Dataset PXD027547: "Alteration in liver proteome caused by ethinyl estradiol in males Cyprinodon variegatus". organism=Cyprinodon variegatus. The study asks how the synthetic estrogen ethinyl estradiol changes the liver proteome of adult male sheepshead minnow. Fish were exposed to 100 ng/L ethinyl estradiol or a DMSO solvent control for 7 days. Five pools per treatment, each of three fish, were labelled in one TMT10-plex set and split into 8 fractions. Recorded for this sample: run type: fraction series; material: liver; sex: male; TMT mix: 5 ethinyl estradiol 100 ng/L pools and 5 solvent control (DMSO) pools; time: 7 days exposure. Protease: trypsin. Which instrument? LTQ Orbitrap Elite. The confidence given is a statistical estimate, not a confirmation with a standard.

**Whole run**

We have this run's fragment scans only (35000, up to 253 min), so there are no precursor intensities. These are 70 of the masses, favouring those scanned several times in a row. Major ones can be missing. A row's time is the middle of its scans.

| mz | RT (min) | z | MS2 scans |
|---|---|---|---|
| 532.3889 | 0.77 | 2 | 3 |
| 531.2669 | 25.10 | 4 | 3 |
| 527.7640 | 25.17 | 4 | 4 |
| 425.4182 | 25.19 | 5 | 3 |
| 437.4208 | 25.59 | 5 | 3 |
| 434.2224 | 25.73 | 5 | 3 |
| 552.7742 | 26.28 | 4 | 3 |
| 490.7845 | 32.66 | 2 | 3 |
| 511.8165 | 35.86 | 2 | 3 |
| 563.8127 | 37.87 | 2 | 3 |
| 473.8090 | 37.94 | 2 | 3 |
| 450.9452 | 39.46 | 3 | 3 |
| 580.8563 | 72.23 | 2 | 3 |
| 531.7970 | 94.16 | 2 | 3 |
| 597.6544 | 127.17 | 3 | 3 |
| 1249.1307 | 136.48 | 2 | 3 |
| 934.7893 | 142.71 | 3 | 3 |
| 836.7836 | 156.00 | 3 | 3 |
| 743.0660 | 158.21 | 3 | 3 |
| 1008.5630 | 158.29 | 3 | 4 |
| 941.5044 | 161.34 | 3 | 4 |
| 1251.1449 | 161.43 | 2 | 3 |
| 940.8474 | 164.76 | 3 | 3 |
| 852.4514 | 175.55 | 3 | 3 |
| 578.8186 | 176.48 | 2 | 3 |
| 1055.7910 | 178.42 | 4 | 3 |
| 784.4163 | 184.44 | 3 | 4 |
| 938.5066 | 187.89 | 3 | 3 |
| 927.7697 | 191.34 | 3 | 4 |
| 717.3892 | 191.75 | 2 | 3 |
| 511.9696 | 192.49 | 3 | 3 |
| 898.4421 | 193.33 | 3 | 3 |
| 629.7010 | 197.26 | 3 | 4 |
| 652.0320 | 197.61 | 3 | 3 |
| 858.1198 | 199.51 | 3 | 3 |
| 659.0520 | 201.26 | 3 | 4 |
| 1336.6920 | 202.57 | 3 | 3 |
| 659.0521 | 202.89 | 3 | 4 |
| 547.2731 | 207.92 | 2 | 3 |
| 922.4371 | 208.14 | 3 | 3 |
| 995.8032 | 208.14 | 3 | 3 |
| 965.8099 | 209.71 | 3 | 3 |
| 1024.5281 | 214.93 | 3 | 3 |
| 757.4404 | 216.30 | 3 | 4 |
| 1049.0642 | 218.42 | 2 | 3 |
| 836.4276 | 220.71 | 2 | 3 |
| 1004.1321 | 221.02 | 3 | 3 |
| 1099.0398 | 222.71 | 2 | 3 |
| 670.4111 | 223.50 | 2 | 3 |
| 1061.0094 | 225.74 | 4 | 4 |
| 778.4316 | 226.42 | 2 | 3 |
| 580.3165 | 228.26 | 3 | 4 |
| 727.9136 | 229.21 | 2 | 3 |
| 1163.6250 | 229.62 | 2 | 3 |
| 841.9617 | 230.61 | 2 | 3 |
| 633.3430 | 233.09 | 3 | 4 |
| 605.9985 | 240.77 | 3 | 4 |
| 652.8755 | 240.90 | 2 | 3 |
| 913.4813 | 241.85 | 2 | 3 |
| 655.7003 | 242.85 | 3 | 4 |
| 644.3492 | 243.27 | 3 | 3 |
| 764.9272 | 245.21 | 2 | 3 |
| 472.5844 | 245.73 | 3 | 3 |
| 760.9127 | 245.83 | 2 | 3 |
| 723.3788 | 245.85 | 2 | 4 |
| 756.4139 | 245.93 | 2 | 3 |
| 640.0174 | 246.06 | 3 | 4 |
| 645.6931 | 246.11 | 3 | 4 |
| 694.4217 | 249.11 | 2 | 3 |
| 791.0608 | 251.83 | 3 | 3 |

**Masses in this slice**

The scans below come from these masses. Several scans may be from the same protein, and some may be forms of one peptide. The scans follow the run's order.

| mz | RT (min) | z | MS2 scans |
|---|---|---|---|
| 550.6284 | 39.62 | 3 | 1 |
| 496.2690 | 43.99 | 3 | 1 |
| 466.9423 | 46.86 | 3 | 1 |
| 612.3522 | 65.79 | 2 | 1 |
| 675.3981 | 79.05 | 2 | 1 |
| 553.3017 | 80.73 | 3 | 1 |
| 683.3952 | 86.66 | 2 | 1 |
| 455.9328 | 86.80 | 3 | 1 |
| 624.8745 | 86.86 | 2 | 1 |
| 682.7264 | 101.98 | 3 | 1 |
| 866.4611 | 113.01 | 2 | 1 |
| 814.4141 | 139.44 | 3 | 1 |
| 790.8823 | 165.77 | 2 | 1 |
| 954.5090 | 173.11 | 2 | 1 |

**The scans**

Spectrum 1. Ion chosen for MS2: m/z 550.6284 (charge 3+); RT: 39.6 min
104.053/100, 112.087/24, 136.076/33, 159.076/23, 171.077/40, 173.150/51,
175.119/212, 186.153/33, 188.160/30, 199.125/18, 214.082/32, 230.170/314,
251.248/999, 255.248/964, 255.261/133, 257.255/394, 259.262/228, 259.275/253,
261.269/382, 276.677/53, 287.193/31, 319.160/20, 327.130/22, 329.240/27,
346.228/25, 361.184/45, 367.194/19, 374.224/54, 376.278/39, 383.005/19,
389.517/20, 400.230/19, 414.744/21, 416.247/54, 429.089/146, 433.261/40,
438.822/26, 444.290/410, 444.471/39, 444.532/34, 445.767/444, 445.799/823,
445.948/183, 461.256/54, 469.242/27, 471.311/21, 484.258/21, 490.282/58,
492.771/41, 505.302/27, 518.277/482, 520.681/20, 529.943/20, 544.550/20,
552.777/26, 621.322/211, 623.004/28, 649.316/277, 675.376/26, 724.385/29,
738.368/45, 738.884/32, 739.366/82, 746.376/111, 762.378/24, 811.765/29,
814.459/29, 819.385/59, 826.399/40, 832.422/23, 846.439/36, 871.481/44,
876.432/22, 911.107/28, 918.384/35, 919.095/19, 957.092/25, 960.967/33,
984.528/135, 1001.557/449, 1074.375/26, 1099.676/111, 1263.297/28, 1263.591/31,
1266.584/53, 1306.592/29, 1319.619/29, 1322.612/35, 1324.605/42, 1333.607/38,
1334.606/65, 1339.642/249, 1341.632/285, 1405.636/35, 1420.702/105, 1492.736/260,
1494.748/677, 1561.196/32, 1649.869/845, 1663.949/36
Match: unidentified

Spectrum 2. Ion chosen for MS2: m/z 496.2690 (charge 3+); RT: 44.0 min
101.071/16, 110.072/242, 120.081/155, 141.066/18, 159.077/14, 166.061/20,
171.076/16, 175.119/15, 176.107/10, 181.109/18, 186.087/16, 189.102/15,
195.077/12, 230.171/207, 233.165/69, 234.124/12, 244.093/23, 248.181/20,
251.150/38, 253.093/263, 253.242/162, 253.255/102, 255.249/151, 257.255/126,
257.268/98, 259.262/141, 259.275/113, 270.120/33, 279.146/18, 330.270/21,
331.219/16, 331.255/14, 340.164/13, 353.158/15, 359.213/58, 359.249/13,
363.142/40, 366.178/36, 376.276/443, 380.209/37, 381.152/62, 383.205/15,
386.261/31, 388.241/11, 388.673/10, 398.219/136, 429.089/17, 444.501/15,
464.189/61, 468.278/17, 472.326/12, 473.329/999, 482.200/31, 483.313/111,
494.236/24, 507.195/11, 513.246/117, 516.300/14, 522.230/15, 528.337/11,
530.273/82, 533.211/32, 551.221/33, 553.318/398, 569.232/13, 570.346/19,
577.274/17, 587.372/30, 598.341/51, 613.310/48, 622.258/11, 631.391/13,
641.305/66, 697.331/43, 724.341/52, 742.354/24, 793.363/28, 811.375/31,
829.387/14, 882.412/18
Match: FIHDQTSANPK[TMT6plex]
Reliability: almost certain, 99%
Assigned peaks: y1 = 376.28, y2 = 473.33, y3 = 587.37, b3 = 398.22, b4 = 513.25, b5 = 641.31, b6 = 742.35, b7 = 829.39, y1-NH3 = 359.25, y3-NH3 = 570.35, b3-H2O = 380.21, b6-H2O = 724.34, b7-H2O = 811.38, b8-H2O = 882.41, a2 = 233.17, a5 = 613.31, int SA-H2O = 141.07, int SA = 159.08, int AN = 186.09, int DQ = 244.09, int IH = 251.15, int HD = 253.09, int IHD = 366.18, int HDQ = 381.15, int HDQT = 482.20, int IHDQ = 494.24, imm(Q) = 101.07, imm(H) = 110.07, imm(F) = 120.08, cleaved tag = 230.17

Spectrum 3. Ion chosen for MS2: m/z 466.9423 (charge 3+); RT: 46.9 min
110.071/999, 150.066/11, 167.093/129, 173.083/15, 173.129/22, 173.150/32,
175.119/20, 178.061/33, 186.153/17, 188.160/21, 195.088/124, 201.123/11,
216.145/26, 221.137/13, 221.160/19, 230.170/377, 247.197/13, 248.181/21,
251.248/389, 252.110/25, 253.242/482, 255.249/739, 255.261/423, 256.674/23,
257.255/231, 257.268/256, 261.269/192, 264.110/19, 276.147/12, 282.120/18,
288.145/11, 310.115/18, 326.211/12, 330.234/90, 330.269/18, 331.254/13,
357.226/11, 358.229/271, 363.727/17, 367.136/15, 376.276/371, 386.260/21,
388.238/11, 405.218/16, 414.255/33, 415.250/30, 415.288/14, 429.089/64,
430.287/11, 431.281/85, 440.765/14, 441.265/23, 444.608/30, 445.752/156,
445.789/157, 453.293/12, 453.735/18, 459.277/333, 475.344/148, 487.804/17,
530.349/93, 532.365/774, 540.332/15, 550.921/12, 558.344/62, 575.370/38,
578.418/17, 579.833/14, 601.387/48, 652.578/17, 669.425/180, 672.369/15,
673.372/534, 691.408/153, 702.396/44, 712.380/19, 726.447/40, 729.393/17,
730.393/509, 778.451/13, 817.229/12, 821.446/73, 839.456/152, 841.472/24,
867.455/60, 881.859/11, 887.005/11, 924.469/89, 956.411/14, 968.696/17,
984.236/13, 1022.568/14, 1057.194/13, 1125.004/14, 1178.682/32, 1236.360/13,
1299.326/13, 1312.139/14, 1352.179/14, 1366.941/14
Match: [TMT6plex]-QTVN[Deamidated]GHGVK[TMT6plex]
Reliability: almost certain, 99%
Assigned peaks: y1 = 376.28, y2 = 475.34, y3 = 532.37, y4 = 669.43, y5 = 726.45, y5++ = 363.73, y6 = 841.47, b1 = 358.23, b2 = 459.28, b3 = 558.34, b4 = 673.37, b5 = 730.39, b6 = 867.46, b7 = 924.47, b2-H2O = 441.27, b3-H2O = 540.33, b5-H2O = 712.38, b7-H2O++ = 453.74, a1 = 330.23, a2 = 431.28, a3 = 530.35, a5 = 702.40, a6 = 839.46, int GH-CO = 167.09, int TV-CO = 173.13, int GH = 195.09, int TV = 201.12, int GHG = 252.11, int N[Deamidated]GH = 310.12, int N[Deamidated]GHG = 367.14, imm(H) = 110.07, cleaved tag = 230.17

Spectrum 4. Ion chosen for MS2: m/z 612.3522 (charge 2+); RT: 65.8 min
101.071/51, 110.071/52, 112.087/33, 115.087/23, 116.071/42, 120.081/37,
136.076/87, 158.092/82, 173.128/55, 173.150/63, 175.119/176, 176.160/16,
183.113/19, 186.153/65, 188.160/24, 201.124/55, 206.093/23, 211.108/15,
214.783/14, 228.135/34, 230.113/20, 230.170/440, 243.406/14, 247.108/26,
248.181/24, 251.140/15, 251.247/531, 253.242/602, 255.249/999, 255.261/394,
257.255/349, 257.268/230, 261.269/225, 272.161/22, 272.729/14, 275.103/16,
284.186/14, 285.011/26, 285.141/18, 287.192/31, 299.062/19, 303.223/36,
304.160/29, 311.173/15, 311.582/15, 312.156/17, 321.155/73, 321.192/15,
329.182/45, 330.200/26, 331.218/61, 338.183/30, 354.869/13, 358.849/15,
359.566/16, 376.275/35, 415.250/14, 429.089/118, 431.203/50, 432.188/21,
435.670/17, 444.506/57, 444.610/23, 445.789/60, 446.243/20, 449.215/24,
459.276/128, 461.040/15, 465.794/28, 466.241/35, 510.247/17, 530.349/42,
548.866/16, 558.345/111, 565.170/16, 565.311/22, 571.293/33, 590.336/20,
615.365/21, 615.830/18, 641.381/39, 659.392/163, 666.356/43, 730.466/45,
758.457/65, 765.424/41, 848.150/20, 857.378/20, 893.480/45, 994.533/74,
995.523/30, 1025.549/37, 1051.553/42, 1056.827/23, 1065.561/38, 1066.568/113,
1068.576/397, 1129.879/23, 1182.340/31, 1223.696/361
Match: [TMT6plex]-TQVTVQYR
Reliability: almost certain, 99%
Assigned peaks: y1 = 175.12, y2 = 338.18, y3 = 466.24, y4 = 565.31, y5 = 666.36, y6 = 765.42, y7 = 893.48, b1 = 331.22, b2 = 459.28, b3 = 558.35, b4 = 659.39, b5 = 758.46, y1-NH3 = 158.09, y2-NH3 = 321.16, y3-NH3 = 449.22, b4-H2O = 641.38, a1 = 303.22, a3 = 530.35, a5 = 730.47, precursor = 1223.70, imm(Q) = 101.07, imm(R-NH3) = 112.09, imm(Y) = 136.08, cleaved tag = 230.17

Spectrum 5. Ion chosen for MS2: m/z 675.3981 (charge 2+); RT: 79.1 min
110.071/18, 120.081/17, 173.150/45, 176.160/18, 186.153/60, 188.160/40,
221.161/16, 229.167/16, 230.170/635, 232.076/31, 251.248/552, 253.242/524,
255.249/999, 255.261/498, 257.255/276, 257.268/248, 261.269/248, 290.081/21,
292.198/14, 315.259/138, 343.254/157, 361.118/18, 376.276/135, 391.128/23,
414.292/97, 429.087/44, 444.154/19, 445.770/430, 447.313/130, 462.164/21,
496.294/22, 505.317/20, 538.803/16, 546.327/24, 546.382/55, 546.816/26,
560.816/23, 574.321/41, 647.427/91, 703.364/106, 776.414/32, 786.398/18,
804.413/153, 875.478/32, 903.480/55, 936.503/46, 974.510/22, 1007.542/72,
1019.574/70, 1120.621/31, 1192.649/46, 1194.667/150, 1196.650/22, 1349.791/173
Match: [TMT6plex]-IAC[Carbamidomethyl]ETVAK[TMT6plex]
Reliability: almost certain, 99%
Assigned peaks: y1 = 376.28, y2 = 447.31, y3 = 546.38, y4 = 647.43, y6 = 936.50, y7 = 1007.54, b1 = 343.25, b2 = 414.29, b3 = 574.32, b4 = 703.36, b5 = 804.41, b6 = 903.48, b7 = 974.51, b5-H2O = 786.40, a1 = 315.26, a3 = 546.33, a5 = 776.41, precursor = 1349.79, cleaved tag = 230.17

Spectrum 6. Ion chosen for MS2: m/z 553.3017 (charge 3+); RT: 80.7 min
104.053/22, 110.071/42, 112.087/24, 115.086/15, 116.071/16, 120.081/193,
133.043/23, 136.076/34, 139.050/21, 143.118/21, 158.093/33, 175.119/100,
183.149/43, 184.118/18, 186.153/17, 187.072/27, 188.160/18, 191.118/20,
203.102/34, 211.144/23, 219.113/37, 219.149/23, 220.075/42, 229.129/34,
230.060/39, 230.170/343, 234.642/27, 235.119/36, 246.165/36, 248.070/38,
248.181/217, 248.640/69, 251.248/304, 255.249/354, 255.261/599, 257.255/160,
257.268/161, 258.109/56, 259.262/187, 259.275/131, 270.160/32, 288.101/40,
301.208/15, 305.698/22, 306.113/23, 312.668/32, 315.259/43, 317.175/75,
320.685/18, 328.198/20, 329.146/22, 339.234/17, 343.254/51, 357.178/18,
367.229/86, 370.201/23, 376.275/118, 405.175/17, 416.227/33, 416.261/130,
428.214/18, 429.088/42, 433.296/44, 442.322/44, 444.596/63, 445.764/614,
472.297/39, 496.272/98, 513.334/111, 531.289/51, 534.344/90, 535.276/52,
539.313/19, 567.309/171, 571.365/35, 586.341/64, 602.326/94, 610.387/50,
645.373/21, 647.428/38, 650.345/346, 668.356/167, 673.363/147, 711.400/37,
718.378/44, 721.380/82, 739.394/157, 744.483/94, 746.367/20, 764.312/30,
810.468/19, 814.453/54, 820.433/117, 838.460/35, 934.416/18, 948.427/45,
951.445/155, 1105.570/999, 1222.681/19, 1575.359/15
Match: [TMT6plex]-HEATAVFAADAVAR
Reliability: almost certain, 99%
Assigned peaks: y1 = 175.12, y4 = 416.26, y5 = 531.29, y6 = 602.33, y7 = 673.36, y8 = 820.43, b1 = 367.23, b1++ = 184.12, b2 = 496.27, b2++ = 248.64, b3 = 567.31, b4 = 668.36, b5 = 739.39, b5++ = 370.20, b6 = 838.46, y1-NH3 = 158.09, y2-NH3 = 229.13, y3-NH3 = 328.20, b4-H2O = 650.35, b5-H2O = 721.38, a1 = 339.23, a3 = 539.31, a5 = 711.40, a6 = 810.47, int AAD = 258.11, int AADA = 329.15, int ADAV = 357.18, int FAAD = 405.18, imm(H) = 110.07, imm(R-NH3) = 112.09, imm(F) = 120.08, cleaved tag = 230.17

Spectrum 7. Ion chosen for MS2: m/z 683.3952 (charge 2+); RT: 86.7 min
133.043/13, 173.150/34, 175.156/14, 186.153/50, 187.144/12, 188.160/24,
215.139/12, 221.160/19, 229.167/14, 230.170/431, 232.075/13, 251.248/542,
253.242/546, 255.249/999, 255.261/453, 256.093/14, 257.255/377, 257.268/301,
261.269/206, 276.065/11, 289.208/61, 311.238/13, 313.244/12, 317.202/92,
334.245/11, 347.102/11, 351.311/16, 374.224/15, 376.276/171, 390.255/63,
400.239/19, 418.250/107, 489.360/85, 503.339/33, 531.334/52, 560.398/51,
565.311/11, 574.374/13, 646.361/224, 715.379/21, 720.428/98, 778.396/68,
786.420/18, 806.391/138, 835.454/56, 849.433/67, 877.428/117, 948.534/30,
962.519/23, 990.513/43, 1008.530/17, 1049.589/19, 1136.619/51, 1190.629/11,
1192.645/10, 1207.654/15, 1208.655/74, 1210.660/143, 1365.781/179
Match: [TMT6plex]-STLDC[Carbamidomethyl]AIK[TMT6plex]
Reliability: more likely than not, 65%
Lower-ranked matches: [TMT6plex]-STLDC[Carbamidomethyl]ALK[TMT6plex] (less likely, 30%)
Assigned peaks (top candidate): y1 = 376.28, y2 = 489.36, y3 = 560.40, y4 = 720.43, y5 = 835.45, y6 = 948.53, y7 = 1049.59, b1 = 317.20, b2 = 418.25, b3 = 531.33, b4 = 646.36, b5 = 806.39, b6 = 877.43, b7 = 990.51, b2-H2O = 400.24, a1 = 289.21, a2 = 390.26, a3 = 503.34, a5 = 778.40, a6 = 849.43, a7 = 962.52, precursor = 1365.78, int DC[Carbamidomethyl]A = 347.10, imm(C(cam)) = 133.04, cleaved tag = 230.17

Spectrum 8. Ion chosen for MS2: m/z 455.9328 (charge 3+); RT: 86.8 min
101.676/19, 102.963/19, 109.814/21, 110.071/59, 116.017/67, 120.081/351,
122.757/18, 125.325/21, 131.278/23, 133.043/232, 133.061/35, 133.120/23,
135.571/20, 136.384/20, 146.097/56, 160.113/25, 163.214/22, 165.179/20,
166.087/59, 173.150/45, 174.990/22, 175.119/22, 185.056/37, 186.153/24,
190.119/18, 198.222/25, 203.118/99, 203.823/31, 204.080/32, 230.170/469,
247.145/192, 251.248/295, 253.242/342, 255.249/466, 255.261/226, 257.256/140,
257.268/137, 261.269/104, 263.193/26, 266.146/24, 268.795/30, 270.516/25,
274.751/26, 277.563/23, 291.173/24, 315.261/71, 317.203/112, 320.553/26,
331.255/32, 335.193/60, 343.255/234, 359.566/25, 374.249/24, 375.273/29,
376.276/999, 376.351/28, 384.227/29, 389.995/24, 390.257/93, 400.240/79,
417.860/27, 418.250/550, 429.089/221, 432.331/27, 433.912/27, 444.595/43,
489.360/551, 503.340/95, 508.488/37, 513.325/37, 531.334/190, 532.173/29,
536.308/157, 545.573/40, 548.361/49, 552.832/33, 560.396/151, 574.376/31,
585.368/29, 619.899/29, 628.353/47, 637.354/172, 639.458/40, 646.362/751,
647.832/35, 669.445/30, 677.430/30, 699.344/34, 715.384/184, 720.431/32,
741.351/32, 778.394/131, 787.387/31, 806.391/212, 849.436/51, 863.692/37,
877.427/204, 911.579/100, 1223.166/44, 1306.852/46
Match: [TMT6plex]-STLDC[Carbamidomethyl]AIK[TMT6plex]
Reliability: more likely than not, 65%
Lower-ranked matches: [TMT6plex]-STLDC[Carbamidomethyl]ALK[TMT6plex] (less likely, 30%)
Assigned peaks (top candidate): y1 = 376.28, y2 = 489.36, y3 = 560.40, y4 = 720.43, b1 = 317.20, b2 = 418.25, b3 = 531.33, b4 = 646.36, b5 = 806.39, b6 = 877.43, b2-H2O = 400.24, b3-H2O = 513.33, b4-H2O = 628.35, a2 = 390.26, a3 = 503.34, a5 = 778.39, a6 = 849.44, imm(C(cam)) = 133.04, cleaved tag = 230.17

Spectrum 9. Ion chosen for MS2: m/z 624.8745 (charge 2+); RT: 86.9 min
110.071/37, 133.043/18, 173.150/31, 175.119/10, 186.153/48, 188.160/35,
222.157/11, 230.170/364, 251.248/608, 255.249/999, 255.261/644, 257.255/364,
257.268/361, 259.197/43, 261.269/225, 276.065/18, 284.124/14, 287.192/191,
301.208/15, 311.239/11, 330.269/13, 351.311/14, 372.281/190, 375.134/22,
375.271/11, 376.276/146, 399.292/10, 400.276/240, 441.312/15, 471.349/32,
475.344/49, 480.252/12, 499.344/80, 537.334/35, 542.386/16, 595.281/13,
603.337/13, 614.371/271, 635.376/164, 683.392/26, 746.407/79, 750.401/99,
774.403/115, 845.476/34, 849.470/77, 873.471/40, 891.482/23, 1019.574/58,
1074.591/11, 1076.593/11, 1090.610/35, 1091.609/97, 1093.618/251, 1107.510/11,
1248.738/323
Match: [TMT6plex]-GIVDC[Carbamidomethyl]VK[TMT6plex]
Reliability: almost certain, 99%
Assigned peaks: y1 = 376.28, y2 = 475.34, y3 = 635.38, y4 = 750.40, y5 = 849.47, b1 = 287.19, b2 = 400.28, b3 = 499.34, b4 = 614.37, b5 = 774.40, b6 = 873.47, a1 = 259.20, a2 = 372.28, a3 = 471.35, a5 = 746.41, a6 = 845.48, precursor = 1248.74, int VDC[Carbamidomethyl] = 375.13, imm(C(cam)) = 133.04, cleaved tag = 230.17

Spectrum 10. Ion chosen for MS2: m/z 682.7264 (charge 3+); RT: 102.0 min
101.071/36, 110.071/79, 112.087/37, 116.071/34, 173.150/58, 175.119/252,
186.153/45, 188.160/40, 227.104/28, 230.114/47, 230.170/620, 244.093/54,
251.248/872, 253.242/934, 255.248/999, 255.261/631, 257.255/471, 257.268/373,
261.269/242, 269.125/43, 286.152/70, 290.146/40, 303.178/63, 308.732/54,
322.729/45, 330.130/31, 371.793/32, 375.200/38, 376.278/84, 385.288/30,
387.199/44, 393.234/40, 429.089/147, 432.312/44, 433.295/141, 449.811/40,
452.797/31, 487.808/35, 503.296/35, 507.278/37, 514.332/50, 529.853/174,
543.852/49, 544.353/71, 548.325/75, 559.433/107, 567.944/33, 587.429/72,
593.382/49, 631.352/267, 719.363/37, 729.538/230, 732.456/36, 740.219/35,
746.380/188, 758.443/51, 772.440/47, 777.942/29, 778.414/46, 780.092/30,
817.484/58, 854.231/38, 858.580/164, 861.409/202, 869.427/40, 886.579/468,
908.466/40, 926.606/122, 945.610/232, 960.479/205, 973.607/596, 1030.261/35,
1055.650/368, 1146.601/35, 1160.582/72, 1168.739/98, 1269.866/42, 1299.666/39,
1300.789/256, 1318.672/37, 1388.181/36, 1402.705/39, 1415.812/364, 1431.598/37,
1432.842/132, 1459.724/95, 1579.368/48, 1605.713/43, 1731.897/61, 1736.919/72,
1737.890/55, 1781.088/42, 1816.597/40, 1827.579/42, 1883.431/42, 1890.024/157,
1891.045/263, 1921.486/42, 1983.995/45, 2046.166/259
Match: [TMT6plex]-K[TMT6plex]GLESIVDDQVTQR
Reliability: almost certain, 99%
Assigned peaks: y1 = 175.12, y2 = 303.18, y4 = 503.30, y5 = 631.35, y6 = 746.38, y7 = 861.41, y8 = 960.48, y10 = 1160.58, y12 = 1402.71, y13 = 1459.72, b1 = 587.43, b2++ = 322.73, b4 = 886.58, b5 = 973.61, b6++ = 543.85, b7++ = 593.38, b8 = 1300.79, b9 = 1415.81, b10++ = 772.44, y2-NH3 = 286.15, y3-NH3 = 387.20, b7-NH3 = 1168.74, a1 = 559.43, a3 = 729.54, a4 = 858.58, a5 = 945.61, precursor = 2046.17, int VDD = 330.13, imm(Q) = 101.07, imm(R-NH3) = 112.09, cleaved tag = 230.17

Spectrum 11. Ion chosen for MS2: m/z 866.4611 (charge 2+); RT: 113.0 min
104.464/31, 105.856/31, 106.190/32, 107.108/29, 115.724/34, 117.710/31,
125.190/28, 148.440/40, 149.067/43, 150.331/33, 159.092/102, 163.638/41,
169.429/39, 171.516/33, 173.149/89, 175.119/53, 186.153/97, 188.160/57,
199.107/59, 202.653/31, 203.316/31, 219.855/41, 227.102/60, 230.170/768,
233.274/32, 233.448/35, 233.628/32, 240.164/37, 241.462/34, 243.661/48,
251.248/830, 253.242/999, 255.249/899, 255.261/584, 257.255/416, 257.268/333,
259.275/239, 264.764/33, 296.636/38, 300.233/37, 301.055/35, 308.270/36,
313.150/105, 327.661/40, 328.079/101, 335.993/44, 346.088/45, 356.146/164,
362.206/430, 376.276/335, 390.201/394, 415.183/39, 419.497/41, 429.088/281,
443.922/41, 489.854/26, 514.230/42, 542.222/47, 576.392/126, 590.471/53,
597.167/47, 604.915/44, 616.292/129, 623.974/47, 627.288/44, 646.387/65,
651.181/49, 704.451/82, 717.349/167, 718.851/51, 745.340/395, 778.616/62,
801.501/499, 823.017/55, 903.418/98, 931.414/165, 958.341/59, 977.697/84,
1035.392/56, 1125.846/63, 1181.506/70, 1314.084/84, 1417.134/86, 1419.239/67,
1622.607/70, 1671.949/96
Match: [TMT6plex]-C[Carbamidomethyl]PEEWPQSLK[TMT6plex]
Reliability: almost certain, 99%
Assigned peaks: y1 = 376.28, y3 = 576.39, y4 = 704.45, y5 = 801.50, b1 = 390.20, b3 = 616.29, b4 = 745.34, b5 = 931.41, a1 = 362.21, a5 = 903.42, int PQS = 313.15, int PEE = 356.15, int PEEW = 542.22, imm(W) = 159.09, cleaved tag = 230.17

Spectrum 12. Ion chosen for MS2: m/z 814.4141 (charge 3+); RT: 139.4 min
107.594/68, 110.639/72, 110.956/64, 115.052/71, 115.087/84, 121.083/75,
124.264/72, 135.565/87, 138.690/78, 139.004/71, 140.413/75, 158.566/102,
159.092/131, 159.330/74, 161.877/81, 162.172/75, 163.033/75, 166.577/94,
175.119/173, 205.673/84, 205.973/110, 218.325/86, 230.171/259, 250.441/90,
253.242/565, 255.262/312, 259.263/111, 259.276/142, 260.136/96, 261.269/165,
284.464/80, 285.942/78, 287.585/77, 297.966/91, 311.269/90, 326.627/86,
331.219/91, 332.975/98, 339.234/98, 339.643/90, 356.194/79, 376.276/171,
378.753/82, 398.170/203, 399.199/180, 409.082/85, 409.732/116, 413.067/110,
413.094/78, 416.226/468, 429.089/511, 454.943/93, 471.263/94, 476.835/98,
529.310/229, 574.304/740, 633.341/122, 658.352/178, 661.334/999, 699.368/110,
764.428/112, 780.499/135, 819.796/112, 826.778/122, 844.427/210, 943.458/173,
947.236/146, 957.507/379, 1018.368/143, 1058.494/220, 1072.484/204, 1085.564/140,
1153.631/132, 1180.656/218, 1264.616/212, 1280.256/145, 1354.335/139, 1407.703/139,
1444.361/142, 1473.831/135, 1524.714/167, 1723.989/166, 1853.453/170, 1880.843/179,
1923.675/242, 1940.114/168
Match: [TMT6plex]-TQDSPQGDANLQLWELPSGR
Reliability: almost certain, 99%
Assigned peaks: y1 = 175.12, y4 = 416.23, y5 = 529.31, y6 = 658.35, y7 = 844.43, y8 = 957.51, y9 = 1085.56, b1 = 331.22, b3 = 574.30, b4 = 661.33, b7 = 943.46, b8 = 1058.49, y4-NH3 = 399.20, y10-H2O = 1180.66, a4 = 633.34, int NLQ = 356.19, int PQGD = 398.17, imm(W) = 159.09, cleaved tag = 230.17

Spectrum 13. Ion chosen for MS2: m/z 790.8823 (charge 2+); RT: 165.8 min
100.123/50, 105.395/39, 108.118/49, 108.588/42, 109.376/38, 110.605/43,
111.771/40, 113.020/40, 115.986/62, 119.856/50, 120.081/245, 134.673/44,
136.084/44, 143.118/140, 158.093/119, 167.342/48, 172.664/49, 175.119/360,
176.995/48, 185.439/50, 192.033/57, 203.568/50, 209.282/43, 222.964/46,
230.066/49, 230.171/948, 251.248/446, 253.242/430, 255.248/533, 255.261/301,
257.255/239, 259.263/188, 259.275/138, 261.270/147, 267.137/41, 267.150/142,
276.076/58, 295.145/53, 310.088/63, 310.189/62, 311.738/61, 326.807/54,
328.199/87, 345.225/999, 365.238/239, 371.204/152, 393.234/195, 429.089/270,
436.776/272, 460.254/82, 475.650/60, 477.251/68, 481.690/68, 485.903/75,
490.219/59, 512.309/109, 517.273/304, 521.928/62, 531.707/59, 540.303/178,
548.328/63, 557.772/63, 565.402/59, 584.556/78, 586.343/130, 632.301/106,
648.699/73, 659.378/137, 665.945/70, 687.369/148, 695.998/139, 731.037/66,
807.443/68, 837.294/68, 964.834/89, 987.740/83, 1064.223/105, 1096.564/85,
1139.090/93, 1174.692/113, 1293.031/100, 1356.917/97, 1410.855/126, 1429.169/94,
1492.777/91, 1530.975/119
Match: [TMT6plex]-YFFFDDGN[Deamidated]GLR
Reliability: almost certain, 99%
Assigned peaks: y1 = 175.12, y3 = 345.23, y4 = 460.25, y5 = 517.27, y6 = 632.30, b1 = 393.23, b2 = 540.30, b3 = 687.37, y1-NH3 = 158.09, y3-NH3 = 328.20, a1 = 365.24, a2 = 512.31, a3 = 659.38, imm(F) = 120.08, cleaved tag = 230.17

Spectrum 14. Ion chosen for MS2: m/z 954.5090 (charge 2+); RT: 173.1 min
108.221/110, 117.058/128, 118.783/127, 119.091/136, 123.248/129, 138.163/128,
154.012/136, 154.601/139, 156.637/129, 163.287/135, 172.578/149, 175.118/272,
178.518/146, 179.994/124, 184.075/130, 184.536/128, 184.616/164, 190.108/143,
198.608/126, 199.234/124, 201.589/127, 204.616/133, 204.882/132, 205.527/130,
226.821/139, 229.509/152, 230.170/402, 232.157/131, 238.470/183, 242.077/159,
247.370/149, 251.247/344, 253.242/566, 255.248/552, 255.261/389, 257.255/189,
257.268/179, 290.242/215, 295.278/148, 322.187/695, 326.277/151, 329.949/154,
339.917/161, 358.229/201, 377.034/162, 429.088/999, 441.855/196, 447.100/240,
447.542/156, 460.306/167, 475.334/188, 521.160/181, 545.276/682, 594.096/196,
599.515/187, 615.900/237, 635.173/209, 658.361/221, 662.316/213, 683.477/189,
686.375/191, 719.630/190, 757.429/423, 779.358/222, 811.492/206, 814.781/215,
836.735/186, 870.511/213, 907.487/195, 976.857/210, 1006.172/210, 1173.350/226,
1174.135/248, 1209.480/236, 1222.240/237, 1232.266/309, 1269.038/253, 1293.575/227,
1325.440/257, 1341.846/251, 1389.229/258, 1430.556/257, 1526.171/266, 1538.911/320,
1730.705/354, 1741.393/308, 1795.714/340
Match: [TMT6plex]-EADLVLLAGTVC[Carbamidomethyl]DFR
Reliability: highly likely, 90%
Assigned peaks: y1 = 175.12, y2 = 322.19, b3 = 545.28, b4 = 658.36, b5 = 757.43, b6 = 870.51, cleaved tag = 230.17

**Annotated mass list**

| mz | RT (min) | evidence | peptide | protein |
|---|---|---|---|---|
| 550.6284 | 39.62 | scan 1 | unknown | - |
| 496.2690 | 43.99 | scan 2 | FIHDQTSANPK[TMT6plex] | Solute carrier family 25 member 1 (A0A3Q2DTK1) |
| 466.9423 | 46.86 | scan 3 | [TMT6plex]-QTVN[Deamidated]GHGVK[TMT6plex] | Solute carrier family 25 member 1 (A0A3Q2DTK1) |
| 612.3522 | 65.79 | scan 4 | [TMT6plex]-TQVTVQYR | S-adenosylmethionine synthase (A0A3Q2G701) |
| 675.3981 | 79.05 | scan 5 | [TMT6plex]-IAC[Carbamidomethyl]ETVAK[TMT6plex] | S-adenosylmethionine synthase (A0A3Q2G701) |
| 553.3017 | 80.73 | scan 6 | [TMT6plex]-HEATAVFAADAVAR | 2-hydroxyacyl-CoA lyase 2 (A0A3Q2DE02) |
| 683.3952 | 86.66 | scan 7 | [TMT6plex]-STLDC[Carbamidomethyl]AIK[TMT6plex] (I or L uncertain) | Solute carrier family 25 member 1 (A0A3Q2DTK1) |
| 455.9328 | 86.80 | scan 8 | [TMT6plex]-STLDC[Carbamidomethyl]AIK[TMT6plex] (I or L uncertain) | Solute carrier family 25 member 1 (A0A3Q2DTK1) |
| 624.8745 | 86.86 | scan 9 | [TMT6plex]-GIVDC[Carbamidomethyl]VK[TMT6plex] | Solute carrier family 25 member 1 (A0A3Q2DTK1) |
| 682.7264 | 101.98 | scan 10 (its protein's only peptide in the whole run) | [TMT6plex]-K[TMT6plex]GLESIVDDQVTQR | Glycerol-3-phosphate acyltransferase 3 (A0A3Q2DEG1) (rests on one peptide) |
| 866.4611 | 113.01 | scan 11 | [TMT6plex]-C[Carbamidomethyl]PEEWPQSLK[TMT6plex] | 2-hydroxyacyl-CoA lyase 2 (A0A3Q2DE02) |
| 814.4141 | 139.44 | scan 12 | [TMT6plex]-TQDSPQGDANLQLWELPSGR | Eukaryotic translation initiation factor 2A (A0A3Q2C732) |
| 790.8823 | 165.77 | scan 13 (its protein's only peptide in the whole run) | [TMT6plex]-YFFFDDGN[Deamidated]GLR | Signal peptidase complex subunit 3 (A0A3Q2E739) (rests on one peptide) |
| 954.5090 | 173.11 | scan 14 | [TMT6plex]-EADLVLLAGTVC[Carbamidomethyl]DFR | 2-hydroxyacyl-CoA lyase 2 (A0A3Q2DE02) |

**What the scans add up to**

- Scans 2, 3, 7, 8 and 9: 4 peptides of Solute carrier family 25 member 1 (A0A3Q2DTK1). These scans cover residues 72-87, 156-166 and 264-271 of its 317 residues.
- Scans 4 and 5: 2 peptides of S-adenosylmethionine synthase (A0A3Q2G701). These scans cover residues 55-62 and 183-190 of its 396 residues.
- Scans 6, 11 and 14: 3 peptides of 2-hydroxyacyl-CoA lyase 2 (A0A3Q2DE02). These scans cover residues 90-103, 336-350 and 407-416 of its 625 residues.